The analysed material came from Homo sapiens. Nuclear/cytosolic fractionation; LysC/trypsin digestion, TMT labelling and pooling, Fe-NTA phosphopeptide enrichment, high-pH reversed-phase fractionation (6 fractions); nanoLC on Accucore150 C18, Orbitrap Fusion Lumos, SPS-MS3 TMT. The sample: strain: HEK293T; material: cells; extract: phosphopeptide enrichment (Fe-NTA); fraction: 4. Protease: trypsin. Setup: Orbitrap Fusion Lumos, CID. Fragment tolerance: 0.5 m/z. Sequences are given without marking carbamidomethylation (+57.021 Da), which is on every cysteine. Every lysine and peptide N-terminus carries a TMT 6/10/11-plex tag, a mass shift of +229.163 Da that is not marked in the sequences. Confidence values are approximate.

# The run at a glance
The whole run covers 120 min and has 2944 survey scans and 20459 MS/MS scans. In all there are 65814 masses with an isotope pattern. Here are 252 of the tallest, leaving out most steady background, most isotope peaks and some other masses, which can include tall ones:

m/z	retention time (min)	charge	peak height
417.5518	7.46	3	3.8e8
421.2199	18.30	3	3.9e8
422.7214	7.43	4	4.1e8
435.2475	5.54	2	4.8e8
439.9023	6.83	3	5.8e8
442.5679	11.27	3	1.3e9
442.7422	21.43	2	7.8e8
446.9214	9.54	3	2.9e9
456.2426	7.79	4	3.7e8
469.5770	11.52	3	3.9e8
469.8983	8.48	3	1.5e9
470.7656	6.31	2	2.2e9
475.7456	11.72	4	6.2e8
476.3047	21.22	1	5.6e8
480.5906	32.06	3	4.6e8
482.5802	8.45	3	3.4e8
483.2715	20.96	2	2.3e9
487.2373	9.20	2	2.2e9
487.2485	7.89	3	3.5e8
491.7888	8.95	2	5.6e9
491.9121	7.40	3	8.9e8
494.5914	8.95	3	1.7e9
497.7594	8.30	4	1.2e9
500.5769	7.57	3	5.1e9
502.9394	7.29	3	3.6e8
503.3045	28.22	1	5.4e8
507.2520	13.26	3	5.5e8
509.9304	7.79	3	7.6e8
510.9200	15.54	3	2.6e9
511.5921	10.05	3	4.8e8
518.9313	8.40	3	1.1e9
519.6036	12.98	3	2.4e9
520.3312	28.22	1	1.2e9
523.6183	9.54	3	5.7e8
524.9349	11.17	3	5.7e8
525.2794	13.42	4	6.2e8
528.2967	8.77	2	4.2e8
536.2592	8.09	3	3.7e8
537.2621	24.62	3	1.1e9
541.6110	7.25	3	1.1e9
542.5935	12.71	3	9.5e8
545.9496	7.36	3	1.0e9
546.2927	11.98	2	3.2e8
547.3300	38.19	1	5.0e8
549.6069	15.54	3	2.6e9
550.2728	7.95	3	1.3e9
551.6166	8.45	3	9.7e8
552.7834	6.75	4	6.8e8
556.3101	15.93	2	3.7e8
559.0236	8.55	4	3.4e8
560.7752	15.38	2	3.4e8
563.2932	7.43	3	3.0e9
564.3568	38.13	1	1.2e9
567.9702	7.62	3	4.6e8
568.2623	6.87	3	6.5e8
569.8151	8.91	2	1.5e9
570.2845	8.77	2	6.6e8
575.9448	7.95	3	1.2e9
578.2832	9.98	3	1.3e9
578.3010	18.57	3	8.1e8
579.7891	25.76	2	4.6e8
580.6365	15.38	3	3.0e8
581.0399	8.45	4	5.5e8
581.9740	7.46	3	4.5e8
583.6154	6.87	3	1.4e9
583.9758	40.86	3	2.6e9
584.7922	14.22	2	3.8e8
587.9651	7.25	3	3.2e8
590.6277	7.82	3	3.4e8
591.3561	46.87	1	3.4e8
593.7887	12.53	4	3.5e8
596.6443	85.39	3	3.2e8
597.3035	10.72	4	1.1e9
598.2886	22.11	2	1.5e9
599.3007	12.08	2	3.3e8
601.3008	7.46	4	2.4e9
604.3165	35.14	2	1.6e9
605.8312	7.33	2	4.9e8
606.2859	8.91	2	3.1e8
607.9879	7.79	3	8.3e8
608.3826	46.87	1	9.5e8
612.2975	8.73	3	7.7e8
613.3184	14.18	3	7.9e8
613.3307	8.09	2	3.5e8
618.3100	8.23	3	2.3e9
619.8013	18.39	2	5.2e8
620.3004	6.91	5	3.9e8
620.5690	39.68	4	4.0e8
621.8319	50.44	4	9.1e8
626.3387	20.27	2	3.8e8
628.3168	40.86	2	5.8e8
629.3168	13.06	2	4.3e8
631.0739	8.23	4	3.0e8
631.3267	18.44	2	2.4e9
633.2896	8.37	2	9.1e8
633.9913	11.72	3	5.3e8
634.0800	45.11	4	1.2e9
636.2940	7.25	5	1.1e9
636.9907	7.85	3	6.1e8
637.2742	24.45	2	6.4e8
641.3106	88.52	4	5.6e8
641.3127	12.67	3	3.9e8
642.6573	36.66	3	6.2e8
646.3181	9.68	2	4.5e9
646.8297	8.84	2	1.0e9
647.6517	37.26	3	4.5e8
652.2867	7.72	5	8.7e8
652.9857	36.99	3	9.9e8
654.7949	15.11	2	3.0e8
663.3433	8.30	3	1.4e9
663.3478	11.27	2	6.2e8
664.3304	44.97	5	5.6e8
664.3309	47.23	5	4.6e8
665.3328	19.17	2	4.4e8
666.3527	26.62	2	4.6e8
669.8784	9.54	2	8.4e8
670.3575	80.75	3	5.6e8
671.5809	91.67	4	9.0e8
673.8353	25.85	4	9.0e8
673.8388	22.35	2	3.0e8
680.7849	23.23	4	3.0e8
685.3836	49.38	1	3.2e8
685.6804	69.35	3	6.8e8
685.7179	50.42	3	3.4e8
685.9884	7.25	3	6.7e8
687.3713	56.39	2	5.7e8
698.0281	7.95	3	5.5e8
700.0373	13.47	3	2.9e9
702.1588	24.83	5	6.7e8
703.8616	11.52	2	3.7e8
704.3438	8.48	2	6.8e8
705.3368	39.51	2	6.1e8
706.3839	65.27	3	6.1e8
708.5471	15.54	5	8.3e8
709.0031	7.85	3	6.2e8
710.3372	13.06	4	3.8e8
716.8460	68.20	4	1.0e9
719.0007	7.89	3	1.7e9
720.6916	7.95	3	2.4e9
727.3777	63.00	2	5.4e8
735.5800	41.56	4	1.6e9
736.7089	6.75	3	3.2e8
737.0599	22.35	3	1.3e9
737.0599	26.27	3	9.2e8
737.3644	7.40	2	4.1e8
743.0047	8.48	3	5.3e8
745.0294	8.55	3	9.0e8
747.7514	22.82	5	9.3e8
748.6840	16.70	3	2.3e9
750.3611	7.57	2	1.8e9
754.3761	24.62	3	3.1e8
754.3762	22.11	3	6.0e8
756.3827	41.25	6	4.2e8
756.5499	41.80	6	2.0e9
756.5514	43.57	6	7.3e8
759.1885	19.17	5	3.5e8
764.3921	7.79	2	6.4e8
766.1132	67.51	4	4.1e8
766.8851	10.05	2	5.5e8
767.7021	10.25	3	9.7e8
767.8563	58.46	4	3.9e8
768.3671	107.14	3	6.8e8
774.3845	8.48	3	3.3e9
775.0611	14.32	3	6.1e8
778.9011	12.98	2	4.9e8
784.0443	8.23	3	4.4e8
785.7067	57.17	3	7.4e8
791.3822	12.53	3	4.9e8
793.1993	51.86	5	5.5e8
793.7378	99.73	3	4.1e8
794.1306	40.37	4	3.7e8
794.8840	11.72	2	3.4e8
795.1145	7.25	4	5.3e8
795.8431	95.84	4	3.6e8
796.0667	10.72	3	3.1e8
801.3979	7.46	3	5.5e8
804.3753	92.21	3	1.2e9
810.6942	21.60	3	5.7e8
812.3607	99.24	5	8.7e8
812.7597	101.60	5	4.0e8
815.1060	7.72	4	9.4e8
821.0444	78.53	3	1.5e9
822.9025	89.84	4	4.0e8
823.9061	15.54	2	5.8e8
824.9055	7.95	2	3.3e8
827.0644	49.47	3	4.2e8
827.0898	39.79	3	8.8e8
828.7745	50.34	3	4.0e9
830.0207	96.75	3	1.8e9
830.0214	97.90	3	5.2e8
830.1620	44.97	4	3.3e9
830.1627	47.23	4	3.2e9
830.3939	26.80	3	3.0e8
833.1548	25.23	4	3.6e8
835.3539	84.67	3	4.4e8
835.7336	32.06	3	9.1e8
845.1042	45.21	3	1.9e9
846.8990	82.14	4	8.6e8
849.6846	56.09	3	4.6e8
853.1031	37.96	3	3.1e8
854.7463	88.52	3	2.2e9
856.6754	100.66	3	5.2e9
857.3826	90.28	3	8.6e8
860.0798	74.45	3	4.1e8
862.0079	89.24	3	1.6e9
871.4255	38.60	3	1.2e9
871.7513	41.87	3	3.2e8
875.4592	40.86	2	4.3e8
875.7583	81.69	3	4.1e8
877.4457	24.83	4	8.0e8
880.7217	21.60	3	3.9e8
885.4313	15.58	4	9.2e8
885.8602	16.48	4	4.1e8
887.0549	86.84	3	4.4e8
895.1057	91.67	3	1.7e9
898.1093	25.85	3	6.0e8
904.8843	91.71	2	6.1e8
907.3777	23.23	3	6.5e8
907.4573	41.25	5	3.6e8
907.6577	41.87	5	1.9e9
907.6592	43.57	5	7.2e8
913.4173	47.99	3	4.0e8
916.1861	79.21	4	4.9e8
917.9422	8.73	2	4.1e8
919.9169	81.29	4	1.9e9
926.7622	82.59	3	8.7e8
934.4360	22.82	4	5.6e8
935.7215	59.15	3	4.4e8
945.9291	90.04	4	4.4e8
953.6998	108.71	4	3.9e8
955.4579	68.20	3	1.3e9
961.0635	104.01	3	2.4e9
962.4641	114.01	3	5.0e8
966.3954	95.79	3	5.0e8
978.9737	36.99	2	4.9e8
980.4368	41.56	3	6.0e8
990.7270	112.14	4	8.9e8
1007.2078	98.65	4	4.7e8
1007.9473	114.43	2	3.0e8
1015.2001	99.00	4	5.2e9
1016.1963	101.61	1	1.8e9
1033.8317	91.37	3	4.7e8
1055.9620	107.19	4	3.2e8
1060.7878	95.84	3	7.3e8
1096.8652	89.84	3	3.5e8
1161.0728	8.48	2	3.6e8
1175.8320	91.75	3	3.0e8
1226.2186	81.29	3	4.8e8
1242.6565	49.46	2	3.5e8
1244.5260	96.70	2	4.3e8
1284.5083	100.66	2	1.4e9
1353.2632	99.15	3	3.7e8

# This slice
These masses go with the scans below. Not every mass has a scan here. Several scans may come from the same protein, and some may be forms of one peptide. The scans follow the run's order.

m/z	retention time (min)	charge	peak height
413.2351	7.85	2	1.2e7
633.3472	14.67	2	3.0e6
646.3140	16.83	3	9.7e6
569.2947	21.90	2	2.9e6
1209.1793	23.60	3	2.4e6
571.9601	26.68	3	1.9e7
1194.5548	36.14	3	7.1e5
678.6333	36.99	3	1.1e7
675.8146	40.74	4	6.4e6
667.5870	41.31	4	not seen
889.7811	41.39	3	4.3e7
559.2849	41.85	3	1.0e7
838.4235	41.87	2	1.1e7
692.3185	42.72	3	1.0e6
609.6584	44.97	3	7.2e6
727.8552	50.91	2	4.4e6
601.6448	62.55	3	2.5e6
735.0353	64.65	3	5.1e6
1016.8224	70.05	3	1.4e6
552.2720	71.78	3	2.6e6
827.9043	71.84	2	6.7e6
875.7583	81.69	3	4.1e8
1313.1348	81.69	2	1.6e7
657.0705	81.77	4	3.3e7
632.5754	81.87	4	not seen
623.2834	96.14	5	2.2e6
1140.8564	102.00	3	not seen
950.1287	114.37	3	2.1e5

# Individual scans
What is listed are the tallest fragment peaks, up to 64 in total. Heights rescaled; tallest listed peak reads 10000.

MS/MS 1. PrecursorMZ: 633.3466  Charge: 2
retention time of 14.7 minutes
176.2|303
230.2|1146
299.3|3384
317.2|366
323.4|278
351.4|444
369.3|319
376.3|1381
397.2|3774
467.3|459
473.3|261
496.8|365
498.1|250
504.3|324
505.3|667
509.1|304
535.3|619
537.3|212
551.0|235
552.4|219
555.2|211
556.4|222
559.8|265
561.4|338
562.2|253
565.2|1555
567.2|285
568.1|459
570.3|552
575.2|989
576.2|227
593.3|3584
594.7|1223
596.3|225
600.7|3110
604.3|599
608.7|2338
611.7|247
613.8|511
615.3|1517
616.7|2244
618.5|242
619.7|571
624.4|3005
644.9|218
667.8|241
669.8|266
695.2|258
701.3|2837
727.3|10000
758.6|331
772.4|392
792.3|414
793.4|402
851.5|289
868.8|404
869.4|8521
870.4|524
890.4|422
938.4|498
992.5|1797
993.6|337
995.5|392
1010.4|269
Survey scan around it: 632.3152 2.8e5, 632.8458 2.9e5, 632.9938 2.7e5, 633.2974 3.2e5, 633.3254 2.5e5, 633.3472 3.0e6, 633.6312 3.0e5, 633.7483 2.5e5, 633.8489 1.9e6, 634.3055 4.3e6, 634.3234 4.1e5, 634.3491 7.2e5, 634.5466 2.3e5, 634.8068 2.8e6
First choice: S[Phospho]PAPVEK - 99%
Protein: Zinc finger protein 608 (ZNF608, Q9ULD9) (or a close relative)
Matched peaks: 869.4: y6, 397.2: b1, 624.4: precursor-H2O++, 701.3: y4, 565.2: b3, 376.3: y1, 505.3: y2, 604.3: y3, 870.4: y6 M+1, 467.3: b3-H3PO4, 890.4: b6, 792.3: b6-H3PO4, 772.4: y5, 851.5: y6-H2O, 537.3: a3

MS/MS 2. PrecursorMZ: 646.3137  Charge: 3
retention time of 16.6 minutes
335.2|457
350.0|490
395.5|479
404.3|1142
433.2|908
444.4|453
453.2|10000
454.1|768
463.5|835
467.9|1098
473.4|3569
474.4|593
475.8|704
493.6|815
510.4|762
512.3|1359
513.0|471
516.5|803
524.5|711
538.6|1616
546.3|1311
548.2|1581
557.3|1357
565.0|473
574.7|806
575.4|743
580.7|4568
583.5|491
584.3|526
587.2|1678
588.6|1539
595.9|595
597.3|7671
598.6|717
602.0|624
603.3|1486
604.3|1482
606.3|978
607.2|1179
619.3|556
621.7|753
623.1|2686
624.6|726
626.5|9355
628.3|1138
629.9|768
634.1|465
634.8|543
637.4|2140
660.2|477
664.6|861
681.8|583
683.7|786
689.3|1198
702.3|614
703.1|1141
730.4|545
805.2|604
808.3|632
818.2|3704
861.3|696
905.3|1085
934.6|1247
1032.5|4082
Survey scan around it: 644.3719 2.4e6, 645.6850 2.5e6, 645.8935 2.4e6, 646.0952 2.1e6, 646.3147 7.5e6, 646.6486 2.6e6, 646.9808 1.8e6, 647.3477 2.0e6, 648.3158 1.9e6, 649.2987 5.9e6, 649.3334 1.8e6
First choice: APAS[Phospho]PGAGNPPGT[Phospho]PK - 99%
Protein: Zinc finger protein 608 (ZNF608, Q9ULD9)
Matched peaks: 453.2: y6++, 1032.5: b9, 473.4: y2, 467.9: b9-H3PO4++, 905.3: y6, 574.7: y9++, 516.5: b10-H3PO4++ or b9++, 510.4: y7++, 861.3: b7, 808.3: y5, 474.4: y2 M+1

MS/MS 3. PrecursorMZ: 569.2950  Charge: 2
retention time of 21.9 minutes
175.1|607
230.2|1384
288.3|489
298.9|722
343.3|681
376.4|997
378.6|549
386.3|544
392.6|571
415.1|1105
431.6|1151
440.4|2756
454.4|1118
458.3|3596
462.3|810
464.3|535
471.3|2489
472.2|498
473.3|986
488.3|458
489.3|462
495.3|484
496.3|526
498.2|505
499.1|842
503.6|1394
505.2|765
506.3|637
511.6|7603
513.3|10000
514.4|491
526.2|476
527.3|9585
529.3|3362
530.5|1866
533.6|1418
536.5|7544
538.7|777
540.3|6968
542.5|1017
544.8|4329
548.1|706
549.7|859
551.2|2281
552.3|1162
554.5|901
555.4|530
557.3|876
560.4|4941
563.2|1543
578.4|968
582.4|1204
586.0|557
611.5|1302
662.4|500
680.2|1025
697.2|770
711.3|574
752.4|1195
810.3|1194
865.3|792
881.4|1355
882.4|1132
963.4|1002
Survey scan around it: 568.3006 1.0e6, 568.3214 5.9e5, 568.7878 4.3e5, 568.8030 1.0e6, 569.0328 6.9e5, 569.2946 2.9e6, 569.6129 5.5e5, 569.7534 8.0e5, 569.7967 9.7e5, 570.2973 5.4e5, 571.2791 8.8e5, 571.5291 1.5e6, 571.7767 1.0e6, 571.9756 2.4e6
First choice: LDS[Phospho]PQIR - 98%
Protein: SLIT-ROBO Rho GTPase-activating protein 2 (SRGAP2, O75044)
Matched peaks: 513.3: y4, 527.3: b3-H3PO4, 560.4: precursor-H2O++, 458.3: b2, 440.4: b2-H2O, 582.4: y5-H3PO4, 752.4: b5-H3PO4, 680.2: y5, 963.4: b6, 865.3: b6-H3PO4, 697.2: y6-H3PO4, 343.3: b1, 175.1: y1, 496.3: y4-NH3, 662.4: y5-H2O, 514.4: y4 M+1, 288.3: y2, 495.3: y4-H2O

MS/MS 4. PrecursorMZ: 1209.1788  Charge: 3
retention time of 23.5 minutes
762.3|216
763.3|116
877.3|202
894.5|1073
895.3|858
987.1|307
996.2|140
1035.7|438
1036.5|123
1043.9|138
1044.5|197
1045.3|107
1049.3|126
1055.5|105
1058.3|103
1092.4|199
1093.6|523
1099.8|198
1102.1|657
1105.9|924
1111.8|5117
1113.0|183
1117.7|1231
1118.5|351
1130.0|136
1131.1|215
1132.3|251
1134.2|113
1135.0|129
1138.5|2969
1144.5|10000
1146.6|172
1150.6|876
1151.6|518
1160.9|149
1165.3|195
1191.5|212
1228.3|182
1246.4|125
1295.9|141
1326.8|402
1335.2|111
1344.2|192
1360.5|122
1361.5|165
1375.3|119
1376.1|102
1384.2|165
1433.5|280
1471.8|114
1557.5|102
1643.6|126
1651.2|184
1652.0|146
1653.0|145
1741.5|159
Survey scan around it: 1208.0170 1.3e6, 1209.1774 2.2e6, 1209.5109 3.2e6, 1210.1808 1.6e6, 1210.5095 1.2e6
First choice: KGFEEEHKDS[Phospho]DDDS[Phospho]S[Phospho]DDEQEK - 70%
Protein: Splicing factor 3B subunit 2 (SF3B2, Q13435), if the peptide is right
Matched peaks: 894.5: b9++, 1150.6: b13++, 1035.7: b11++, 762.3: y4, 877.3: y5, 763.3: y4 M+1

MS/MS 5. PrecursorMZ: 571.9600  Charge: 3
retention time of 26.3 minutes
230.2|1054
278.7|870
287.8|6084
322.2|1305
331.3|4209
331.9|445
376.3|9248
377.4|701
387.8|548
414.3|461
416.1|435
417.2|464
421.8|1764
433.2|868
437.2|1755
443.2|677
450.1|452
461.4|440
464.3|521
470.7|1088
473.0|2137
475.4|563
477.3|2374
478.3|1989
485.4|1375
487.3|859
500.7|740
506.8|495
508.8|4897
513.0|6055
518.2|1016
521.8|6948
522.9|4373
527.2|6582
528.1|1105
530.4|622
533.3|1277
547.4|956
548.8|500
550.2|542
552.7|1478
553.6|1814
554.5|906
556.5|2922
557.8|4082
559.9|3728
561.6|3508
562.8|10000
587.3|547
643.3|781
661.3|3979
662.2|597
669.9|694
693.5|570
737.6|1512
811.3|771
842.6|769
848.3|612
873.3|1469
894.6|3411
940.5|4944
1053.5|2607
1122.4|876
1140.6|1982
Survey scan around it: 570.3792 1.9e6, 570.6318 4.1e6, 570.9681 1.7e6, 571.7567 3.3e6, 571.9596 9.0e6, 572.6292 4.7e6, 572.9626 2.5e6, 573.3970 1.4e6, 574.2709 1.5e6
First choice: T[Phospho]PSSEEISPTK - 55%; TPS[Phospho]SEEISPTK - 20%; TPSS[Phospho]EEISPTK - 20%
The peaks do not settle the modification site.
Protein: RalA-binding protein 1 (RALBP1, Q15311)
Matched peaks for the first candidate: 376.3: y1, 521.8: b8-H3PO4++, 527.2: b7++, 287.8: y3++, 940.5: b6, 331.3: y4++, 661.3: y4, 556.5: y3-H2O, 1053.5: b7, 477.3: y2, 1140.6: b8, 421.8: b6-H3PO4++, 470.7: b6++, 518.2: b7-H2O++, 811.3: b5, 842.6: b6-H3PO4, 377.4: y1 M+1, 669.9: b10++, 662.2: y4 M+1, 387.8: y5++

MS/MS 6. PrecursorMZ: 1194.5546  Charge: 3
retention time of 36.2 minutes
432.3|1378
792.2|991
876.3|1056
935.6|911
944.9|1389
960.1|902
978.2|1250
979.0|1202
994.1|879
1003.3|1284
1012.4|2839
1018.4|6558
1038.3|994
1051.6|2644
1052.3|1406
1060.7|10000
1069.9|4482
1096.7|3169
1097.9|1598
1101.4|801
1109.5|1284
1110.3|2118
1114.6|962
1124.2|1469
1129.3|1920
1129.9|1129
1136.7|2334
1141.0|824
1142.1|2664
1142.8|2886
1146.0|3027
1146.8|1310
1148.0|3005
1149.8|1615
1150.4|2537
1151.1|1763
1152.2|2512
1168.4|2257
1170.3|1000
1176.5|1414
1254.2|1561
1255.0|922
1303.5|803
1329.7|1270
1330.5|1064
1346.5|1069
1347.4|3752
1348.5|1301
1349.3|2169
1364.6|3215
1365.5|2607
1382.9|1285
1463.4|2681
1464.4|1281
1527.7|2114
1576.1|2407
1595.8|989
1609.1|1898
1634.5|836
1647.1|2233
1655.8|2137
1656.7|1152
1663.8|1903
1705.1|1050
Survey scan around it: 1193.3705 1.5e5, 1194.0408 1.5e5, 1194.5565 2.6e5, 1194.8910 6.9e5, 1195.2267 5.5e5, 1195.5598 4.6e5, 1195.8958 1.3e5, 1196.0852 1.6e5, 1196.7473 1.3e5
First choice: SDSIRPALNSPVERPSS[Phospho]DQEEGETSAQTER - 45%; SDSIRPALNSPVERPS[Phospho]SDQEEGETSAQTER - 40%
The peaks do not settle the modification site.
Protein: E3 ubiquitin-protein ligase AMFR (AMFR, Q9UKV5)
Matched peaks for the first candidate: 1060.7: b18-H3PO4++, 1018.4: y28-H3PO4+++, 1069.9: b8, 1364.6: y12, 1148.0: y20-H2O++, 1365.5: y12 M+1, 1576.1: y28++, 1647.1: y14, 1349.3: y24++, 1052.3: b17++, 432.3: b2, 1003.3: b17-H3PO4++, 994.1: y17++

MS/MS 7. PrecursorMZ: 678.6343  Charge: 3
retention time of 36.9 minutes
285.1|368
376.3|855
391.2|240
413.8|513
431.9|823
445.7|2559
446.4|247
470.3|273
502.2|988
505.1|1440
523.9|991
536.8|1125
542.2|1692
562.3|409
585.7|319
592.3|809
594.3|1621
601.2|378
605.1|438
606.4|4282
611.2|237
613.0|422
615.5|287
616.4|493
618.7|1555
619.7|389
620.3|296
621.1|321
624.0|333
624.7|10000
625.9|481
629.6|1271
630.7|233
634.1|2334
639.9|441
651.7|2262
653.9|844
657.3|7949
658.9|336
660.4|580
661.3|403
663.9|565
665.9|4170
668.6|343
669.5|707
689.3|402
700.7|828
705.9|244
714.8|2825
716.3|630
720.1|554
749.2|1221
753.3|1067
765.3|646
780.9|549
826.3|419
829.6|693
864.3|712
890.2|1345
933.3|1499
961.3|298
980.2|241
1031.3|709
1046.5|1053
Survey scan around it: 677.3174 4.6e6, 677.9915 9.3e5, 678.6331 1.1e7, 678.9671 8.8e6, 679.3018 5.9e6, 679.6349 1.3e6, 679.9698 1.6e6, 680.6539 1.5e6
First choice: M[Oxidation]NDFHIS[Phospho]DDEEK - 99%
Protein: Microtubule-associated protein 9 (MAP9, Q49MG5)
Matched peaks: 606.4: b3, 665.9: y9-H3PO4++, 714.8: y9++, 445.7: b5++, 634.1: y3, 651.7: b9-H3PO4++, 594.3: b8-H3PO4++, 933.3: y6-H3PO4, 505.1: y2, 890.2: b5, 749.2: y4, 536.8: b7-H3PO4++, 753.3: b4, 523.9: y7-H3PO4++, 502.2: b6++, 376.3: y1, 700.7: b9++, 592.3: y8-H3PO4++, 864.3: y5, 1031.3: y6, 765.3: b10++, 716.3: b10-H3PO4++, 585.7: b7++

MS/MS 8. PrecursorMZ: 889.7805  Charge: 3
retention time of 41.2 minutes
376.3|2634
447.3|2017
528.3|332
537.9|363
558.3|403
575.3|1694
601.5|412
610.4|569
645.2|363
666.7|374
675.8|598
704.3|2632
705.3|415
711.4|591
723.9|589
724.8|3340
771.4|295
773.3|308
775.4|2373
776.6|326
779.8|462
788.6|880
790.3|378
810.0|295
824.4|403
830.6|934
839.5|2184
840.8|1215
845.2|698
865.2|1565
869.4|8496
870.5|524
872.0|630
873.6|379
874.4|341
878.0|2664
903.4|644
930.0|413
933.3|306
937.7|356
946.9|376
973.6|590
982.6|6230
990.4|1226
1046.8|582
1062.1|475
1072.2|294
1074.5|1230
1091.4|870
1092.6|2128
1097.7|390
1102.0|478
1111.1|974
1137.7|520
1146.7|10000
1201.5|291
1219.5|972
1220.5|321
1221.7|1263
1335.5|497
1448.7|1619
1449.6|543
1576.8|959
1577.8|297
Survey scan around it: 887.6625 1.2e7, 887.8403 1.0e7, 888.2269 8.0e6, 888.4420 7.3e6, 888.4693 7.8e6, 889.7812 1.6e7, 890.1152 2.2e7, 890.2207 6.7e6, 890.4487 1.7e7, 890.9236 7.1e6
First choice: VAQNS[Phospho]PSVENIQTSQAEQAK - 98%
Protein: PHD finger protein 3 (PHF3, Q92576)
Matched peaks: 1146.7: b19++, 982.6: b16++, 724.8: b11++, 376.3: y1, 704.3: y4, 775.4: y5, 839.5: b13++, 1092.6: b8, 447.3: y2, 575.3: y3, 1448.7: b11, 1221.7: b9, 1074.5: y8-NH3 or b8-H2O, 990.4: y7, 1111.1: b18++, 1219.5: y9, 1576.8: b12, 830.6: b13-H2O++, 788.6: y12++, 1091.4: y8, 903.4: y6, 675.8: b11-H3PO4++, 711.4: b5-H3PO4, 723.9: y11++, 610.4: y9++, 1449.6: b11 M+1, 1137.7: b19-H2O++, 1335.5: b10, 1102.0: b18-H2O++, 705.3: y4 M+1, 930.0: y15++, 558.3: y3-NH3, 1097.7: b19-H3PO4++, 790.3: b13-H3PO4++, 946.9: b15++, 528.3: b3, 776.6: y5 M+1, 1220.5: y9 M+1, 1577.8: b12 M+1

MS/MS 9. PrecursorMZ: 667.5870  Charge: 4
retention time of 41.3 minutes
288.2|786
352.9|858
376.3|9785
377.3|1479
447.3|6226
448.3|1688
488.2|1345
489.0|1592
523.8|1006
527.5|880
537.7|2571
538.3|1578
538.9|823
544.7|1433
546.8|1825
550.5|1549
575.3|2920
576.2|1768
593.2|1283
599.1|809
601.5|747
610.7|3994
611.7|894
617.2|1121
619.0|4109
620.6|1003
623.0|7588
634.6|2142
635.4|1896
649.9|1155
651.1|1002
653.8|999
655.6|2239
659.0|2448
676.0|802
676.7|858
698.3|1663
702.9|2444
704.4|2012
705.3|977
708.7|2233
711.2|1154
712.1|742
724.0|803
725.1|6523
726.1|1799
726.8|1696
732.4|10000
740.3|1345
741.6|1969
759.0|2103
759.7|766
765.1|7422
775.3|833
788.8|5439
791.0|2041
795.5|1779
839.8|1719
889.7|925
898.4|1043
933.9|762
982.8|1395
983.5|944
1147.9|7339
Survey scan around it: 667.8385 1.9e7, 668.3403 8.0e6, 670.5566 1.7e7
The same neutral mass as scan 8, in a different charge state and at about the same time. The peaks in common include that scan's b16++, y1, y2, y3, y4, y5, y9++ and y11++.
First choice: VAQNS[Phospho]PSVENIQTSQAEQAK - 75%; VAQNSPS[Phospho]VENIQTSQAEQAK - 15%
The peaks do not settle the modification site.
Protein: PHD finger protein 3 (PHF3, Q92576)
Matched peaks for the first candidate: 376.3: y1, 725.1: b11++, 447.3: y2, 788.8: y12++ or b12++, 610.7: y9++, 575.3: y3, 704.4: y4, 839.8: b13++, 448.3: y2 M+1, 377.3: y1 M+1, 982.8: b16++, 705.3: y4 M+1, 352.9: y4++, 775.3: y5, 724.0: y11++, 676.0: b11-H3PO4++, 288.2: y3++, 933.9: b16-H3PO4++, 601.5: y9-H2O++

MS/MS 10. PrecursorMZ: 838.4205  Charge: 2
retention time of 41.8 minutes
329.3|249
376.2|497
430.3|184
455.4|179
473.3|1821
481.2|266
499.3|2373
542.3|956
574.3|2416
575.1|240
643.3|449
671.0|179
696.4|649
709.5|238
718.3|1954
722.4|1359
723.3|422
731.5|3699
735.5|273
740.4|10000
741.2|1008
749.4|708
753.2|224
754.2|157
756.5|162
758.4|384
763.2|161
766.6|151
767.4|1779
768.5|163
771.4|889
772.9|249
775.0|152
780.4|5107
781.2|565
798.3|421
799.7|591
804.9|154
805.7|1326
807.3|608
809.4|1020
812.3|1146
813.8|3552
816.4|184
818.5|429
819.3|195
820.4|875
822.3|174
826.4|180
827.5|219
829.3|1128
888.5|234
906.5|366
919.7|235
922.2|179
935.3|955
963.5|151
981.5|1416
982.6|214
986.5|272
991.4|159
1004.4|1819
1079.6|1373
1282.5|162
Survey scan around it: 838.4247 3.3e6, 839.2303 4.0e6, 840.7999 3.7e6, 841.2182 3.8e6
First choice: VTS[Phospho]PLQS[Phospho]PTK - 90%
Protein: Pleckstrin homology domain-containing family A member 7 (PLEKHA7, Q6IQ23)
Matched peaks: 574.3: y3, 499.3: b3-H3PO4, 1004.4: b7-H3PO4, 981.5: y7-H3PO4, 1079.6: y7, 829.3: precursor-H2O++, 935.3: b6, 771.4: y5-H3PO4, 807.3: b5, 376.2: y1, 643.3: y4-H3PO4, 329.3: b1, 709.5: b5-H3PO4, 982.6: y7-H3PO4 M+1

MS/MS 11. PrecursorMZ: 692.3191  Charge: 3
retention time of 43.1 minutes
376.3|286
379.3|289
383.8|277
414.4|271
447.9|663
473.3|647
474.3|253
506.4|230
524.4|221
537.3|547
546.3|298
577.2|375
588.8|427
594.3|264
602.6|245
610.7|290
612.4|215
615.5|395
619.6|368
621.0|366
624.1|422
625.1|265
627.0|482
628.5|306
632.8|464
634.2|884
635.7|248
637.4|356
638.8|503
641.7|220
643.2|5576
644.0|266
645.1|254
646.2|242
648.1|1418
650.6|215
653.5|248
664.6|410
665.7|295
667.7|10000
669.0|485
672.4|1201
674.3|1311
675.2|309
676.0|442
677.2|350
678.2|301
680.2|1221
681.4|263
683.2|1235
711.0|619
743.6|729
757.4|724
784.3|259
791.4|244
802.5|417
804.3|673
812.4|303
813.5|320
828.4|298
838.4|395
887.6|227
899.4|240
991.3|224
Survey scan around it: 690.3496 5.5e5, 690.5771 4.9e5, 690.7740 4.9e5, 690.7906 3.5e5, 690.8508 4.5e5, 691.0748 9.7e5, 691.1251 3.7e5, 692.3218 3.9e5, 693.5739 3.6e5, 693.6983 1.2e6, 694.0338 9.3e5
First choice: unidentified

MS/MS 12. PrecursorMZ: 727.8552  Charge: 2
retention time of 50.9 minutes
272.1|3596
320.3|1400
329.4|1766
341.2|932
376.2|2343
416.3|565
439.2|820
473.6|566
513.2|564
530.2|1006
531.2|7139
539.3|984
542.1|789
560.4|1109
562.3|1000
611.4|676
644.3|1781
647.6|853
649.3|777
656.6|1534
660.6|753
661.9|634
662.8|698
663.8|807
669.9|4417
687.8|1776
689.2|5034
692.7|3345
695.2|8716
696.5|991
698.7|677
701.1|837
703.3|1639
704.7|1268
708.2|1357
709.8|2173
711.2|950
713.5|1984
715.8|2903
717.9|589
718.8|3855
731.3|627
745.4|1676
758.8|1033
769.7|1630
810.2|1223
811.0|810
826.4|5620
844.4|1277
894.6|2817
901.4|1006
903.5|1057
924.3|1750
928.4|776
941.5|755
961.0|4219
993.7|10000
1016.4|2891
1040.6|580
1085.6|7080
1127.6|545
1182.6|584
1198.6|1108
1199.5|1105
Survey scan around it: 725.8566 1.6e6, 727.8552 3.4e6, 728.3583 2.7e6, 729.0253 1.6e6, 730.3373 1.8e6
First choice: SVDISLGDS[Phospho]PR - 99%
Protein: Pleckstrin homology domain-containing family A member 7 (PLEKHA7, Q6IQ23)
Matched peaks: 531.2: b3, 1085.6: b9-H3PO4, 826.4: y8-H3PO4, 718.8: precursor-H2O++, 272.1: y2, 1016.4: b8, 644.3: b4, 924.3: y8, 844.4: b6, 901.4: b7, 341.2: y3-H3PO4, 439.2: y3, 941.5: y9-H3PO4, 731.3: b5, 1182.6: b10-H3PO4, 1040.6: y10-H3PO4, 416.3: b2

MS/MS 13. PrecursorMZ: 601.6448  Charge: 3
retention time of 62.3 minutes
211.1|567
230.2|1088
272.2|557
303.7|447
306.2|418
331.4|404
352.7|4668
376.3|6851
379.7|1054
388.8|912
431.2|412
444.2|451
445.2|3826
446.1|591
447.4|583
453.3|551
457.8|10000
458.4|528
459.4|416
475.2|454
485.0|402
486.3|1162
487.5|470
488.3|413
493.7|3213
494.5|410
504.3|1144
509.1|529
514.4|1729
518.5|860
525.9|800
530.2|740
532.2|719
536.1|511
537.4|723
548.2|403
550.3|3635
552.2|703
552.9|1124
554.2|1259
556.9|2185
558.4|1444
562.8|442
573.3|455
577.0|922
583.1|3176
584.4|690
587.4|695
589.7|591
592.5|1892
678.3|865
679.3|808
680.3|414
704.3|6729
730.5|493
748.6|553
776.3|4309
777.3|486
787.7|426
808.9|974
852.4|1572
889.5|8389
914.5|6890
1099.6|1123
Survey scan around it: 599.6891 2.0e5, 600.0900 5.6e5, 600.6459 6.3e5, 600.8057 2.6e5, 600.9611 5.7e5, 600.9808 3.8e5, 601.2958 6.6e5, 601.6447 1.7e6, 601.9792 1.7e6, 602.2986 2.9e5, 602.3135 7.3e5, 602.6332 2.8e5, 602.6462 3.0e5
First choice: TQSTEIPLPPAS[Phospho]PR - 99%
Protein: Serine/threonine-protein kinase WNK3 (WNK3, Q9BYP7)
Matched peaks: 457.8: y8++, 889.5: b6, 914.5: y8, 704.3: y6, 352.7: y6++, 776.3: b5, 445.2: b6++, 550.3: b8++, 493.7: b7++, 514.4: y9++, 1099.6: b8, 230.2: b2++, 388.8: b5++, 272.2: y2, 777.3: b5 M+1, 303.7: y6-H3PO4++, 431.2: a2, 331.4: b1

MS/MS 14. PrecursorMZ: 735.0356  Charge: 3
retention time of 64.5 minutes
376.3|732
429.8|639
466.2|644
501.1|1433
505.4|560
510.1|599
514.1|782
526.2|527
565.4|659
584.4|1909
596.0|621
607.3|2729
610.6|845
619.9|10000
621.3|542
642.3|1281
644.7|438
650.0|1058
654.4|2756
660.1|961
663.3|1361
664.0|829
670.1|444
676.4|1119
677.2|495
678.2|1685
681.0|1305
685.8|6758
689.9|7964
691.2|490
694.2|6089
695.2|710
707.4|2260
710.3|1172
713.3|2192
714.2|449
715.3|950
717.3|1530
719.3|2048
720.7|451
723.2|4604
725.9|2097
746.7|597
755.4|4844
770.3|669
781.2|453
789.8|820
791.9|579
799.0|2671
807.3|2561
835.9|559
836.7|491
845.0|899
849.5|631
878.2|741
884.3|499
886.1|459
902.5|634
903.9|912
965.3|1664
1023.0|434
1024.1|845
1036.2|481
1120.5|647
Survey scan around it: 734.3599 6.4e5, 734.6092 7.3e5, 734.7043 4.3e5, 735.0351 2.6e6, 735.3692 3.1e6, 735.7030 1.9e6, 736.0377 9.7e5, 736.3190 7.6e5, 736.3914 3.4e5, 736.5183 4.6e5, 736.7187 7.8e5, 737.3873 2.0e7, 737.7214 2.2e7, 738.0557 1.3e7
First choice: ALEVAGPDGQASAISPAS[Phospho]PR - 98%
Protein: Break repair meiotic recombinase recruitment factor 1 (BRME1, Q0VDD7)
Matched peaks: 619.9: b11++, 689.9: b13-H2O++, 694.2: y6, 755.4: b14++, 654.4: b12-H2O++, 607.3: y5, 799.0: b15++, 807.3: y7, 713.3: b5, 584.4: b10++, 965.3: y9, 717.3: y14++, 663.3: b12++, 642.3: b4, 789.8: b15-H2O++, 695.2: y6 M+1, 770.3: b6, 849.5: b7-H2O, 510.1: y4, 781.2: y16++, 714.2: b5 M+1

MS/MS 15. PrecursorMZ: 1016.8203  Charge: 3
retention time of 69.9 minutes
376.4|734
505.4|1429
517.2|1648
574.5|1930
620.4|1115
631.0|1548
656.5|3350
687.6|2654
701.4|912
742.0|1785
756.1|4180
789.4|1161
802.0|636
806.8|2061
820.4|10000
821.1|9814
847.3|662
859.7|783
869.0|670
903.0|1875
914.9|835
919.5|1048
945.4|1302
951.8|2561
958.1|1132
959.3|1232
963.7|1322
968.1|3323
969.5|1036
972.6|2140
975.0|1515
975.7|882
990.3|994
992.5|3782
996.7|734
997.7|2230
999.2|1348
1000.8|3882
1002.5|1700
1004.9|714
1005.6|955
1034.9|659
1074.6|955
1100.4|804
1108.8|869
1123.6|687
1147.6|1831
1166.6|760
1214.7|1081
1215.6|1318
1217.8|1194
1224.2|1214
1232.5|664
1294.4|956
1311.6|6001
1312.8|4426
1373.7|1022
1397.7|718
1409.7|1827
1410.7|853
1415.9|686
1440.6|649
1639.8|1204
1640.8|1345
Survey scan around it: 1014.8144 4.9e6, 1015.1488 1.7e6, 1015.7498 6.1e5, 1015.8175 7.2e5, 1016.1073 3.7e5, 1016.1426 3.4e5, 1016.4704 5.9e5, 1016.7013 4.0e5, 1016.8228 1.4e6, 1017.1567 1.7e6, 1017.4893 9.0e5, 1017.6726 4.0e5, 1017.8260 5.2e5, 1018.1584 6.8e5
First choice: TGEPSPPHDILHEPPDVVS[Phospho]DDEK - 99%
Protein: RalA-binding protein 1 (RALBP1, Q15311)
Matched peaks: 820.4: b13++, 1311.6: y10-H3PO4, 756.1: b12++, 656.5: y10-H3PO4++, 687.6: b11++, 951.8: y14++, 574.5: b9++, 1147.6: b9, 1409.7: y10, 1002.5: y7-H3PO4, 517.2: b3 or b8++, 631.0: b10++, 975.0: b16++, 505.4: y2, 1640.8: b13 M+1, 1639.8: b13, 789.4: y12-H3PO4++, 620.4: y3, 1214.7: y9-H3PO4, 1373.7: b11, 701.4: b5, 1108.8: b19-H3PO4++, 1410.7: y10 M+1, 1100.4: y7, 376.4: y1, 869.0: b14++, 1440.6: y11-H3PO4

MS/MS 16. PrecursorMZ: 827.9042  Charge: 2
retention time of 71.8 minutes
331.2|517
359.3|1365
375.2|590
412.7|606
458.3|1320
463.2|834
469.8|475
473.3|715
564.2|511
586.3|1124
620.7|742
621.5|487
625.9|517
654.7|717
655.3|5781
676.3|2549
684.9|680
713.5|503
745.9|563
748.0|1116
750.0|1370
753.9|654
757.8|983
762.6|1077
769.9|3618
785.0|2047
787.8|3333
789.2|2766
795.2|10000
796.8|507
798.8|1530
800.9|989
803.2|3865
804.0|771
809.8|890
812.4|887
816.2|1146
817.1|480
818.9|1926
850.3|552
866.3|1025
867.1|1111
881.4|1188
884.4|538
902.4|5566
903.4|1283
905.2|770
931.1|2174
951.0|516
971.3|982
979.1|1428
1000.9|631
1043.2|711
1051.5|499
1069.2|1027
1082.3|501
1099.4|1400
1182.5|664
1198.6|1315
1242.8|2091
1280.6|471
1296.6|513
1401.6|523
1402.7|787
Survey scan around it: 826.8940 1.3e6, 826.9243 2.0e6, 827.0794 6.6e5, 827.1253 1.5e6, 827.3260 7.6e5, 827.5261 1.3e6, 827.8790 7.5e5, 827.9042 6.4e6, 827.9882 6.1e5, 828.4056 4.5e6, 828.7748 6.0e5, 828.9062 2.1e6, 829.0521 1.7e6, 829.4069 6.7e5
First choice: EVQS[Phospho]PEGMISLR - 99%
Protein: Nucleolar protein 6 (NOL6, Q9H6R4)
Matched peaks: 655.3: b4-H3PO4, 902.4: y8, 676.3: y6, 818.9: precursor-H2O++, 1099.4: y10-H3PO4, 359.3: b1, 458.3: b2, 1198.6: y11-H3PO4, 903.4: y8 M+1, 881.4: b6-H3PO4, 586.3: b3, 1069.2: y9, 971.3: y9-H3PO4, 1182.5: b9-H3PO4, 375.2: y3, 850.3: b5, 884.4: y8-H2O, 331.2: a1, 1296.6: y11, 1051.5: y9-H2O, 1280.6: b9

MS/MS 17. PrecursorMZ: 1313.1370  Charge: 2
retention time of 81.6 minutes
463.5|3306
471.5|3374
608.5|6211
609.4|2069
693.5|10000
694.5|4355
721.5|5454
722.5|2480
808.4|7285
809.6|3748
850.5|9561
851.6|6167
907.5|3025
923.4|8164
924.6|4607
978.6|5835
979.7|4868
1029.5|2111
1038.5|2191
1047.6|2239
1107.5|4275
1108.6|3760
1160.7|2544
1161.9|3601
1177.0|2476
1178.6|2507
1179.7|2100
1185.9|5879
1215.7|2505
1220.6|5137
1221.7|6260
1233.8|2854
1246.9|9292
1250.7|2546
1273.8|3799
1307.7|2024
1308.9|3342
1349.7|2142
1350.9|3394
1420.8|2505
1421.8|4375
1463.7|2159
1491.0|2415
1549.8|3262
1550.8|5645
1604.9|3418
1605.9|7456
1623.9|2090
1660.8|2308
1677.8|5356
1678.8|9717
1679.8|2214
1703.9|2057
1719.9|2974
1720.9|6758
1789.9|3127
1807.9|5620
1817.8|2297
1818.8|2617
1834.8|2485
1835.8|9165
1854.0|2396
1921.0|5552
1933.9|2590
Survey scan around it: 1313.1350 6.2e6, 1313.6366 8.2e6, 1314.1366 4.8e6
First choice: QLHLEGASLELS[Phospho]DDDTESK - 99%
Protein: Myosin-10 (MYH10, P35580)
Matched peaks: 693.5: y4, 850.5: b5, 923.4: y6, 808.4: y5, 608.5: b3, 851.6: b5 M+1, 978.6: b7, 721.5: b4, 1677.8: y14-H3PO4, 1220.6: y9-H3PO4, 694.5: y4 M+1, 1107.5: y8-H3PO4, 1108.6: y8-H3PO4 M+1, 809.6: y5 M+1, 1604.9: b13-H3PO4, 471.5: b2, 463.5: y2, 1549.8: y12-H3PO4, 907.5: b6, 1719.9: b14-H3PO4, 1818.8: b14 M+1, 1160.7: b9-H2O, 1178.6: b9, 1420.8: b11, 1834.8: b15-H3PO4, 722.5: b4 M+1, 1817.8: b14, 1047.6: b8-H2O, 1038.5: y7, 1349.7: y10-H3PO4, 1029.5: y17-H3PO4++, 1179.7: b9 M+1, 609.4: b3 M+1, 1307.7: b10

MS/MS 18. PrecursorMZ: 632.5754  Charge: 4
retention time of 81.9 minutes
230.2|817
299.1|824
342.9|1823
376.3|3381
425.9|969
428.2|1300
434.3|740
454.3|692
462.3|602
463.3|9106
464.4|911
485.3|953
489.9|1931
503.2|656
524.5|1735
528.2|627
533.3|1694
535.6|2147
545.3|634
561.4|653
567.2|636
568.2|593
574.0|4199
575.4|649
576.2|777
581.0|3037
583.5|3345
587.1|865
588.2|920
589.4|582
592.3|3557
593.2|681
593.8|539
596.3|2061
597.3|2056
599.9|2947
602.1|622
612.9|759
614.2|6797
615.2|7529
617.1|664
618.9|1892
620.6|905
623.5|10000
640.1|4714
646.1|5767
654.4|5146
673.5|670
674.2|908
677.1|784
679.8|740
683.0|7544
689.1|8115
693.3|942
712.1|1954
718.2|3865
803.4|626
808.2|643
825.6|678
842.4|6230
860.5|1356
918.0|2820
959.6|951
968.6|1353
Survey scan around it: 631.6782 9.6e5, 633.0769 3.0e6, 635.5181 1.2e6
First choice: QLHLEGASLELS[Dehydrated]DDDTESK - 65%; QLHLEGASLELSD[Dehydrated]DDTESK - 10%; QLHLEGAS[Dehydrated]LELSDDDTESK - 10%
The peaks do not settle the modification site.
Protein: Myosin-10 (MYH10, P35580), if the peptide is right
Matched peaks for the first candidate: 463.3: y2, 654.4: b10++, 592.3: y3, 376.3: y1, 581.0: b9-H2O++, 918.0: b15++, 489.9: b7++, 533.3: b8++, 860.5: b14++, 968.6: b16++, 425.9: b5++, 959.6: b16-H2O++, 693.3: y4, 464.4: y2 M+1, 593.2: y3 M+1, 575.4: y3-NH3, 462.3: y6++

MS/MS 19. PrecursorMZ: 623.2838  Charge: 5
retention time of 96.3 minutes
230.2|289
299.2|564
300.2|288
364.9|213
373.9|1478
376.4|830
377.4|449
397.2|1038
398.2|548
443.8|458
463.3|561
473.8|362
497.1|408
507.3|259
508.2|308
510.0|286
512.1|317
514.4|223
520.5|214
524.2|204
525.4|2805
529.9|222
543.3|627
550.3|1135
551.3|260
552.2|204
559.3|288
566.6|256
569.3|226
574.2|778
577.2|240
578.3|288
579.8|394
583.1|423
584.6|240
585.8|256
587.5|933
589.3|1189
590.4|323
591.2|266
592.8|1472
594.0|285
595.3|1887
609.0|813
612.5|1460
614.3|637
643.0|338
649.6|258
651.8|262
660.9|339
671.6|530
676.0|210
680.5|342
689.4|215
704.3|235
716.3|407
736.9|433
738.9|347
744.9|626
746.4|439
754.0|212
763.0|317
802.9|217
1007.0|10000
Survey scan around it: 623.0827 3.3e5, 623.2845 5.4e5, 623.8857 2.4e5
First choice: VEEESTGDPFGFDSDDES[Phospho]LPVSSK with an M+1 precursor - 35%; VEEES[Phospho]TGDPFGFDSDDESLPVSSK with an M+1 precursor - 25%; VEEESTGDPFGFDS[Phospho]DDESLPVSSK with an M+1 precursor - 20%; VEEEST[Phospho]GDPFGFDSDDESLPVSSK with an M+1 precursor - 5%
The peaks do not settle the modification site.
Protein: Wings apart-like protein homolog (WAPL, Q7Z5K2)
Matched peaks for the first candidate: 373.9: y5++, 550.3: y3, 587.5: b3 or b9++, 376.4: y1, 463.3: y2, 746.4: y5, 716.3: b4, 559.3: a3, 551.3: y3 M+1

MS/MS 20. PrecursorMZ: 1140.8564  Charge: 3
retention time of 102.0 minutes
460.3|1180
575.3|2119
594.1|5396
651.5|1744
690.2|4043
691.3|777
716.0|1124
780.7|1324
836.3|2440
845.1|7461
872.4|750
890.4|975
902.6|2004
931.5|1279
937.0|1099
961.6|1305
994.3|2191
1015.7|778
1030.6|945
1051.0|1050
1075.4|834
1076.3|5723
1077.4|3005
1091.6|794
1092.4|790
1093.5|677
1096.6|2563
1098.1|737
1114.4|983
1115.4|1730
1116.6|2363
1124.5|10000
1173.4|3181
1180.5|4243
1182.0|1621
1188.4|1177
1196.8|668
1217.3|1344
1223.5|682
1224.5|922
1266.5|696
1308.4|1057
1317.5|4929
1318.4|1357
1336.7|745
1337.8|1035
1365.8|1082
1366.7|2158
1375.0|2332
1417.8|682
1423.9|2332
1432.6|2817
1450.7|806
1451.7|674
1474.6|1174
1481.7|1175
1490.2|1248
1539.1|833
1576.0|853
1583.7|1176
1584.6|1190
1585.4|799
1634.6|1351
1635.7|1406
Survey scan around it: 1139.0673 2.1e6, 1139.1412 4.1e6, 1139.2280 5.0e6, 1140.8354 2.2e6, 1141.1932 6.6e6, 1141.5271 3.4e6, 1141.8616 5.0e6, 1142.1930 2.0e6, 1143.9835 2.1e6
First choice: DDDDSIADFLNS[Phospho]DEEEDRVSLQNLK - 99%
Protein: Zinc finger HIT domain-containing protein 3 (ZNHIT3, Q15649)
Matched peaks: 1124.5: y17-H3PO4++, 845.1: y12++, 1076.3: b8, 594.1: y8++, 1317.5: y21-H3PO4++, 690.2: b4, 1173.4: y17++, 1077.4: b8 M+1, 1432.6: b11-H2O or y23-H3PO4++, 1423.9: y22++, 994.3: y15-H3PO4++, 575.3: b3, 902.6: y13++, 651.5: y9++, 1635.7: b13-H3PO4 M+1, 1634.6: b13-H3PO4, 1217.3: y19-H3PO4++, 780.7: y11++, 961.6: b7, 931.5: y6 or b14++, 460.3: b2, 1474.6: b24-H3PO4++, 716.0: y10++, 937.0: y14-H3PO4++, 890.4: b6, 1030.6: y7, 1539.1: y24++, 1450.7: b11, 691.3: b4 M+1, 872.4: b6-H2O, 1266.5: y19++, 1223.5: b9, 1417.8: b23-H3PO4++, 1451.7: b11 M+1, 1196.8: b19-H3PO4++

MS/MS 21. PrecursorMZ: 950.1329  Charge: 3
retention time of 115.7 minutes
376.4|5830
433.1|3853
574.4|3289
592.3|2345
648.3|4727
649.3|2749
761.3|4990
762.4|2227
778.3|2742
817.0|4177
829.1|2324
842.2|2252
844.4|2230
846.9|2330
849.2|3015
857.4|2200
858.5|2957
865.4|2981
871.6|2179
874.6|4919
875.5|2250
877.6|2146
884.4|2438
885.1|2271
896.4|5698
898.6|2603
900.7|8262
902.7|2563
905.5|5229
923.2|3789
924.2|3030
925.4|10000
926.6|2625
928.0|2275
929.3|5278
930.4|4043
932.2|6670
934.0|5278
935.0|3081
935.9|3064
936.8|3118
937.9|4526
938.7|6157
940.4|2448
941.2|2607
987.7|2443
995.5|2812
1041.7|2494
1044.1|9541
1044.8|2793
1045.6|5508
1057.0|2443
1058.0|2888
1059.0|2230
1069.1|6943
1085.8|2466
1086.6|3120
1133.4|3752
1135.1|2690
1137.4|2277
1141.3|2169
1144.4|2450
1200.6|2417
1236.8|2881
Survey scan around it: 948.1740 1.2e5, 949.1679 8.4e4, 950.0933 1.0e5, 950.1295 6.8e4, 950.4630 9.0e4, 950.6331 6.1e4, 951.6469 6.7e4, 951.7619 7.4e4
First choice: SGSVSNYRSCQRSDSDAEAQGK with an M+1 precursor - 15%; SGSVSN[Deamidated]YRSCQRSDSDAEAQGK - 10%
The extra dalton could be deamidation or an isotope peak.
Protein: 5'-AMP-activated protein kinase catalytic subunit alpha-1 (PRKAA1, Q13131), if the peptide is right
Matched peaks for the first candidate: 1044.1: y16++ or b17++, 761.3: y5 or b6, 433.1: y2 or a3, 1144.4: y18++ or b19++, 884.4: y14++, 844.4: y21+++

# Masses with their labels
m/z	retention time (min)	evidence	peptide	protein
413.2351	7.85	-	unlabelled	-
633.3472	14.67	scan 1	S[Phospho]PAPVEK	ZNF608 (or a close relative)
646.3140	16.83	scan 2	APAS[Phospho]PGAGNPPGT[Phospho]PK	ZNF608
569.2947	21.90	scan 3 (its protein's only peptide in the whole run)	LDS[Phospho]PQIR	SRGAP2 (rests on one peptide)
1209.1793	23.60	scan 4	KGFEEEHKDS[Phospho]DDDS[Phospho]S[Phospho]DDEQEK (uncertain)	SF3B2, if the peptide is right
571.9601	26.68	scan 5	T[Phospho]PSSEEISPTK (site uncertain)	RALBP1
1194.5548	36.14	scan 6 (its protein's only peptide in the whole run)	SDSIRPALNSPVERPSS[Phospho]DQEEGETSAQTER (site uncertain)	AMFR (rests on one peptide)
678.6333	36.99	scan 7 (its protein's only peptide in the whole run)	M[Oxidation]NDFHIS[Phospho]DDEEK	MAP9 (rests on one peptide)
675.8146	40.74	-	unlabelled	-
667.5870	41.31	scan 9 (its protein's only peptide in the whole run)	VAQNS[Phospho]PSVENIQTSQAEQAK (site uncertain)	PHF3 (rests on one peptide)
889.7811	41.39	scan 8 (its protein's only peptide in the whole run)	VAQNS[Phospho]PSVENIQTSQAEQAK	PHF3 (rests on one peptide)
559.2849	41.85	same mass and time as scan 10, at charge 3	VTS[Phospho]PLQS[Phospho]PTK	PLEKHA7
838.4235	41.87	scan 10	VTS[Phospho]PLQS[Phospho]PTK	PLEKHA7
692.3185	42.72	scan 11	unlabelled	-
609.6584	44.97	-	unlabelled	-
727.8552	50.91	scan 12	SVDISLGDS[Phospho]PR	PLEKHA7
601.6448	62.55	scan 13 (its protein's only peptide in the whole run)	TQSTEIPLPPAS[Phospho]PR	WNK3 (rests on one peptide)
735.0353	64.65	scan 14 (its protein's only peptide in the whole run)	ALEVAGPDGQASAISPAS[Phospho]PR	BRME1 (rests on one peptide)
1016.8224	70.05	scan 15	TGEPSPPHDILHEPPDVVS[Phospho]DDEK	RALBP1
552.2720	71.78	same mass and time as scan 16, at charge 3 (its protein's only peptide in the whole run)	EVQS[Phospho]PEGMISLR	NOL6 (rests on one peptide)
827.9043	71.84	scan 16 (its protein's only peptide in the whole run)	EVQS[Phospho]PEGMISLR	NOL6 (rests on one peptide)
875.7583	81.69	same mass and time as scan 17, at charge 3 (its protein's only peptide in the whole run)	QLHLEGASLELS[Phospho]DDDTESK	MYH10 (rests on one peptide)
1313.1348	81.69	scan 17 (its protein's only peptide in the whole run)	QLHLEGASLELS[Phospho]DDDTESK	MYH10 (rests on one peptide)
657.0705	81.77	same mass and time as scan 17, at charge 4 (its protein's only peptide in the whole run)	QLHLEGASLELS[Phospho]DDDTESK	MYH10 (rests on one peptide)
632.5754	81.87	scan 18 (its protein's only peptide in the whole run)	QLHLEGASLELS[Dehydrated]DDDTESK (uncertain)	MYH10, if the peptide is right (rests on one peptide)
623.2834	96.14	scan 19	VEEESTGDPFGFDSDDES[Phospho]LPVSSK with an M+1 precursor (site uncertain)	WAPL
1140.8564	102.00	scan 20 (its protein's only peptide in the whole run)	DDDDSIADFLNS[Phospho]DEEEDRVSLQNLK	ZNHIT3 (rests on one peptide)
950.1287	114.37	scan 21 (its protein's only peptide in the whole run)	SGSVSNYRSCQRSDSDAEAQGK with an M+1 precursor (only a guess)	PRKAA1, if the peptide is right (rests on one peptide)

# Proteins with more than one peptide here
- Scans 1 and 2: 2 peptides of Zinc finger protein 608 (ZNF608, Q9ULD9). These scans cover residues 624-638 and 1430-1436 of its 1512 residues. 1 of the peptides could also come from a close relative.
- Scans 5 and 15: 2 peptides of RalA-binding protein 1 (RALBP1, Q15311). These scans cover residues 27-37 and 44-66 of its 655 residues.
- Scans 10 and 12: 2 peptides of Pleckstrin homology domain-containing family A member 7 (PLEKHA7, Q6IQ23). These scans cover residues 604-614 and 901-910 of its 1121 residues.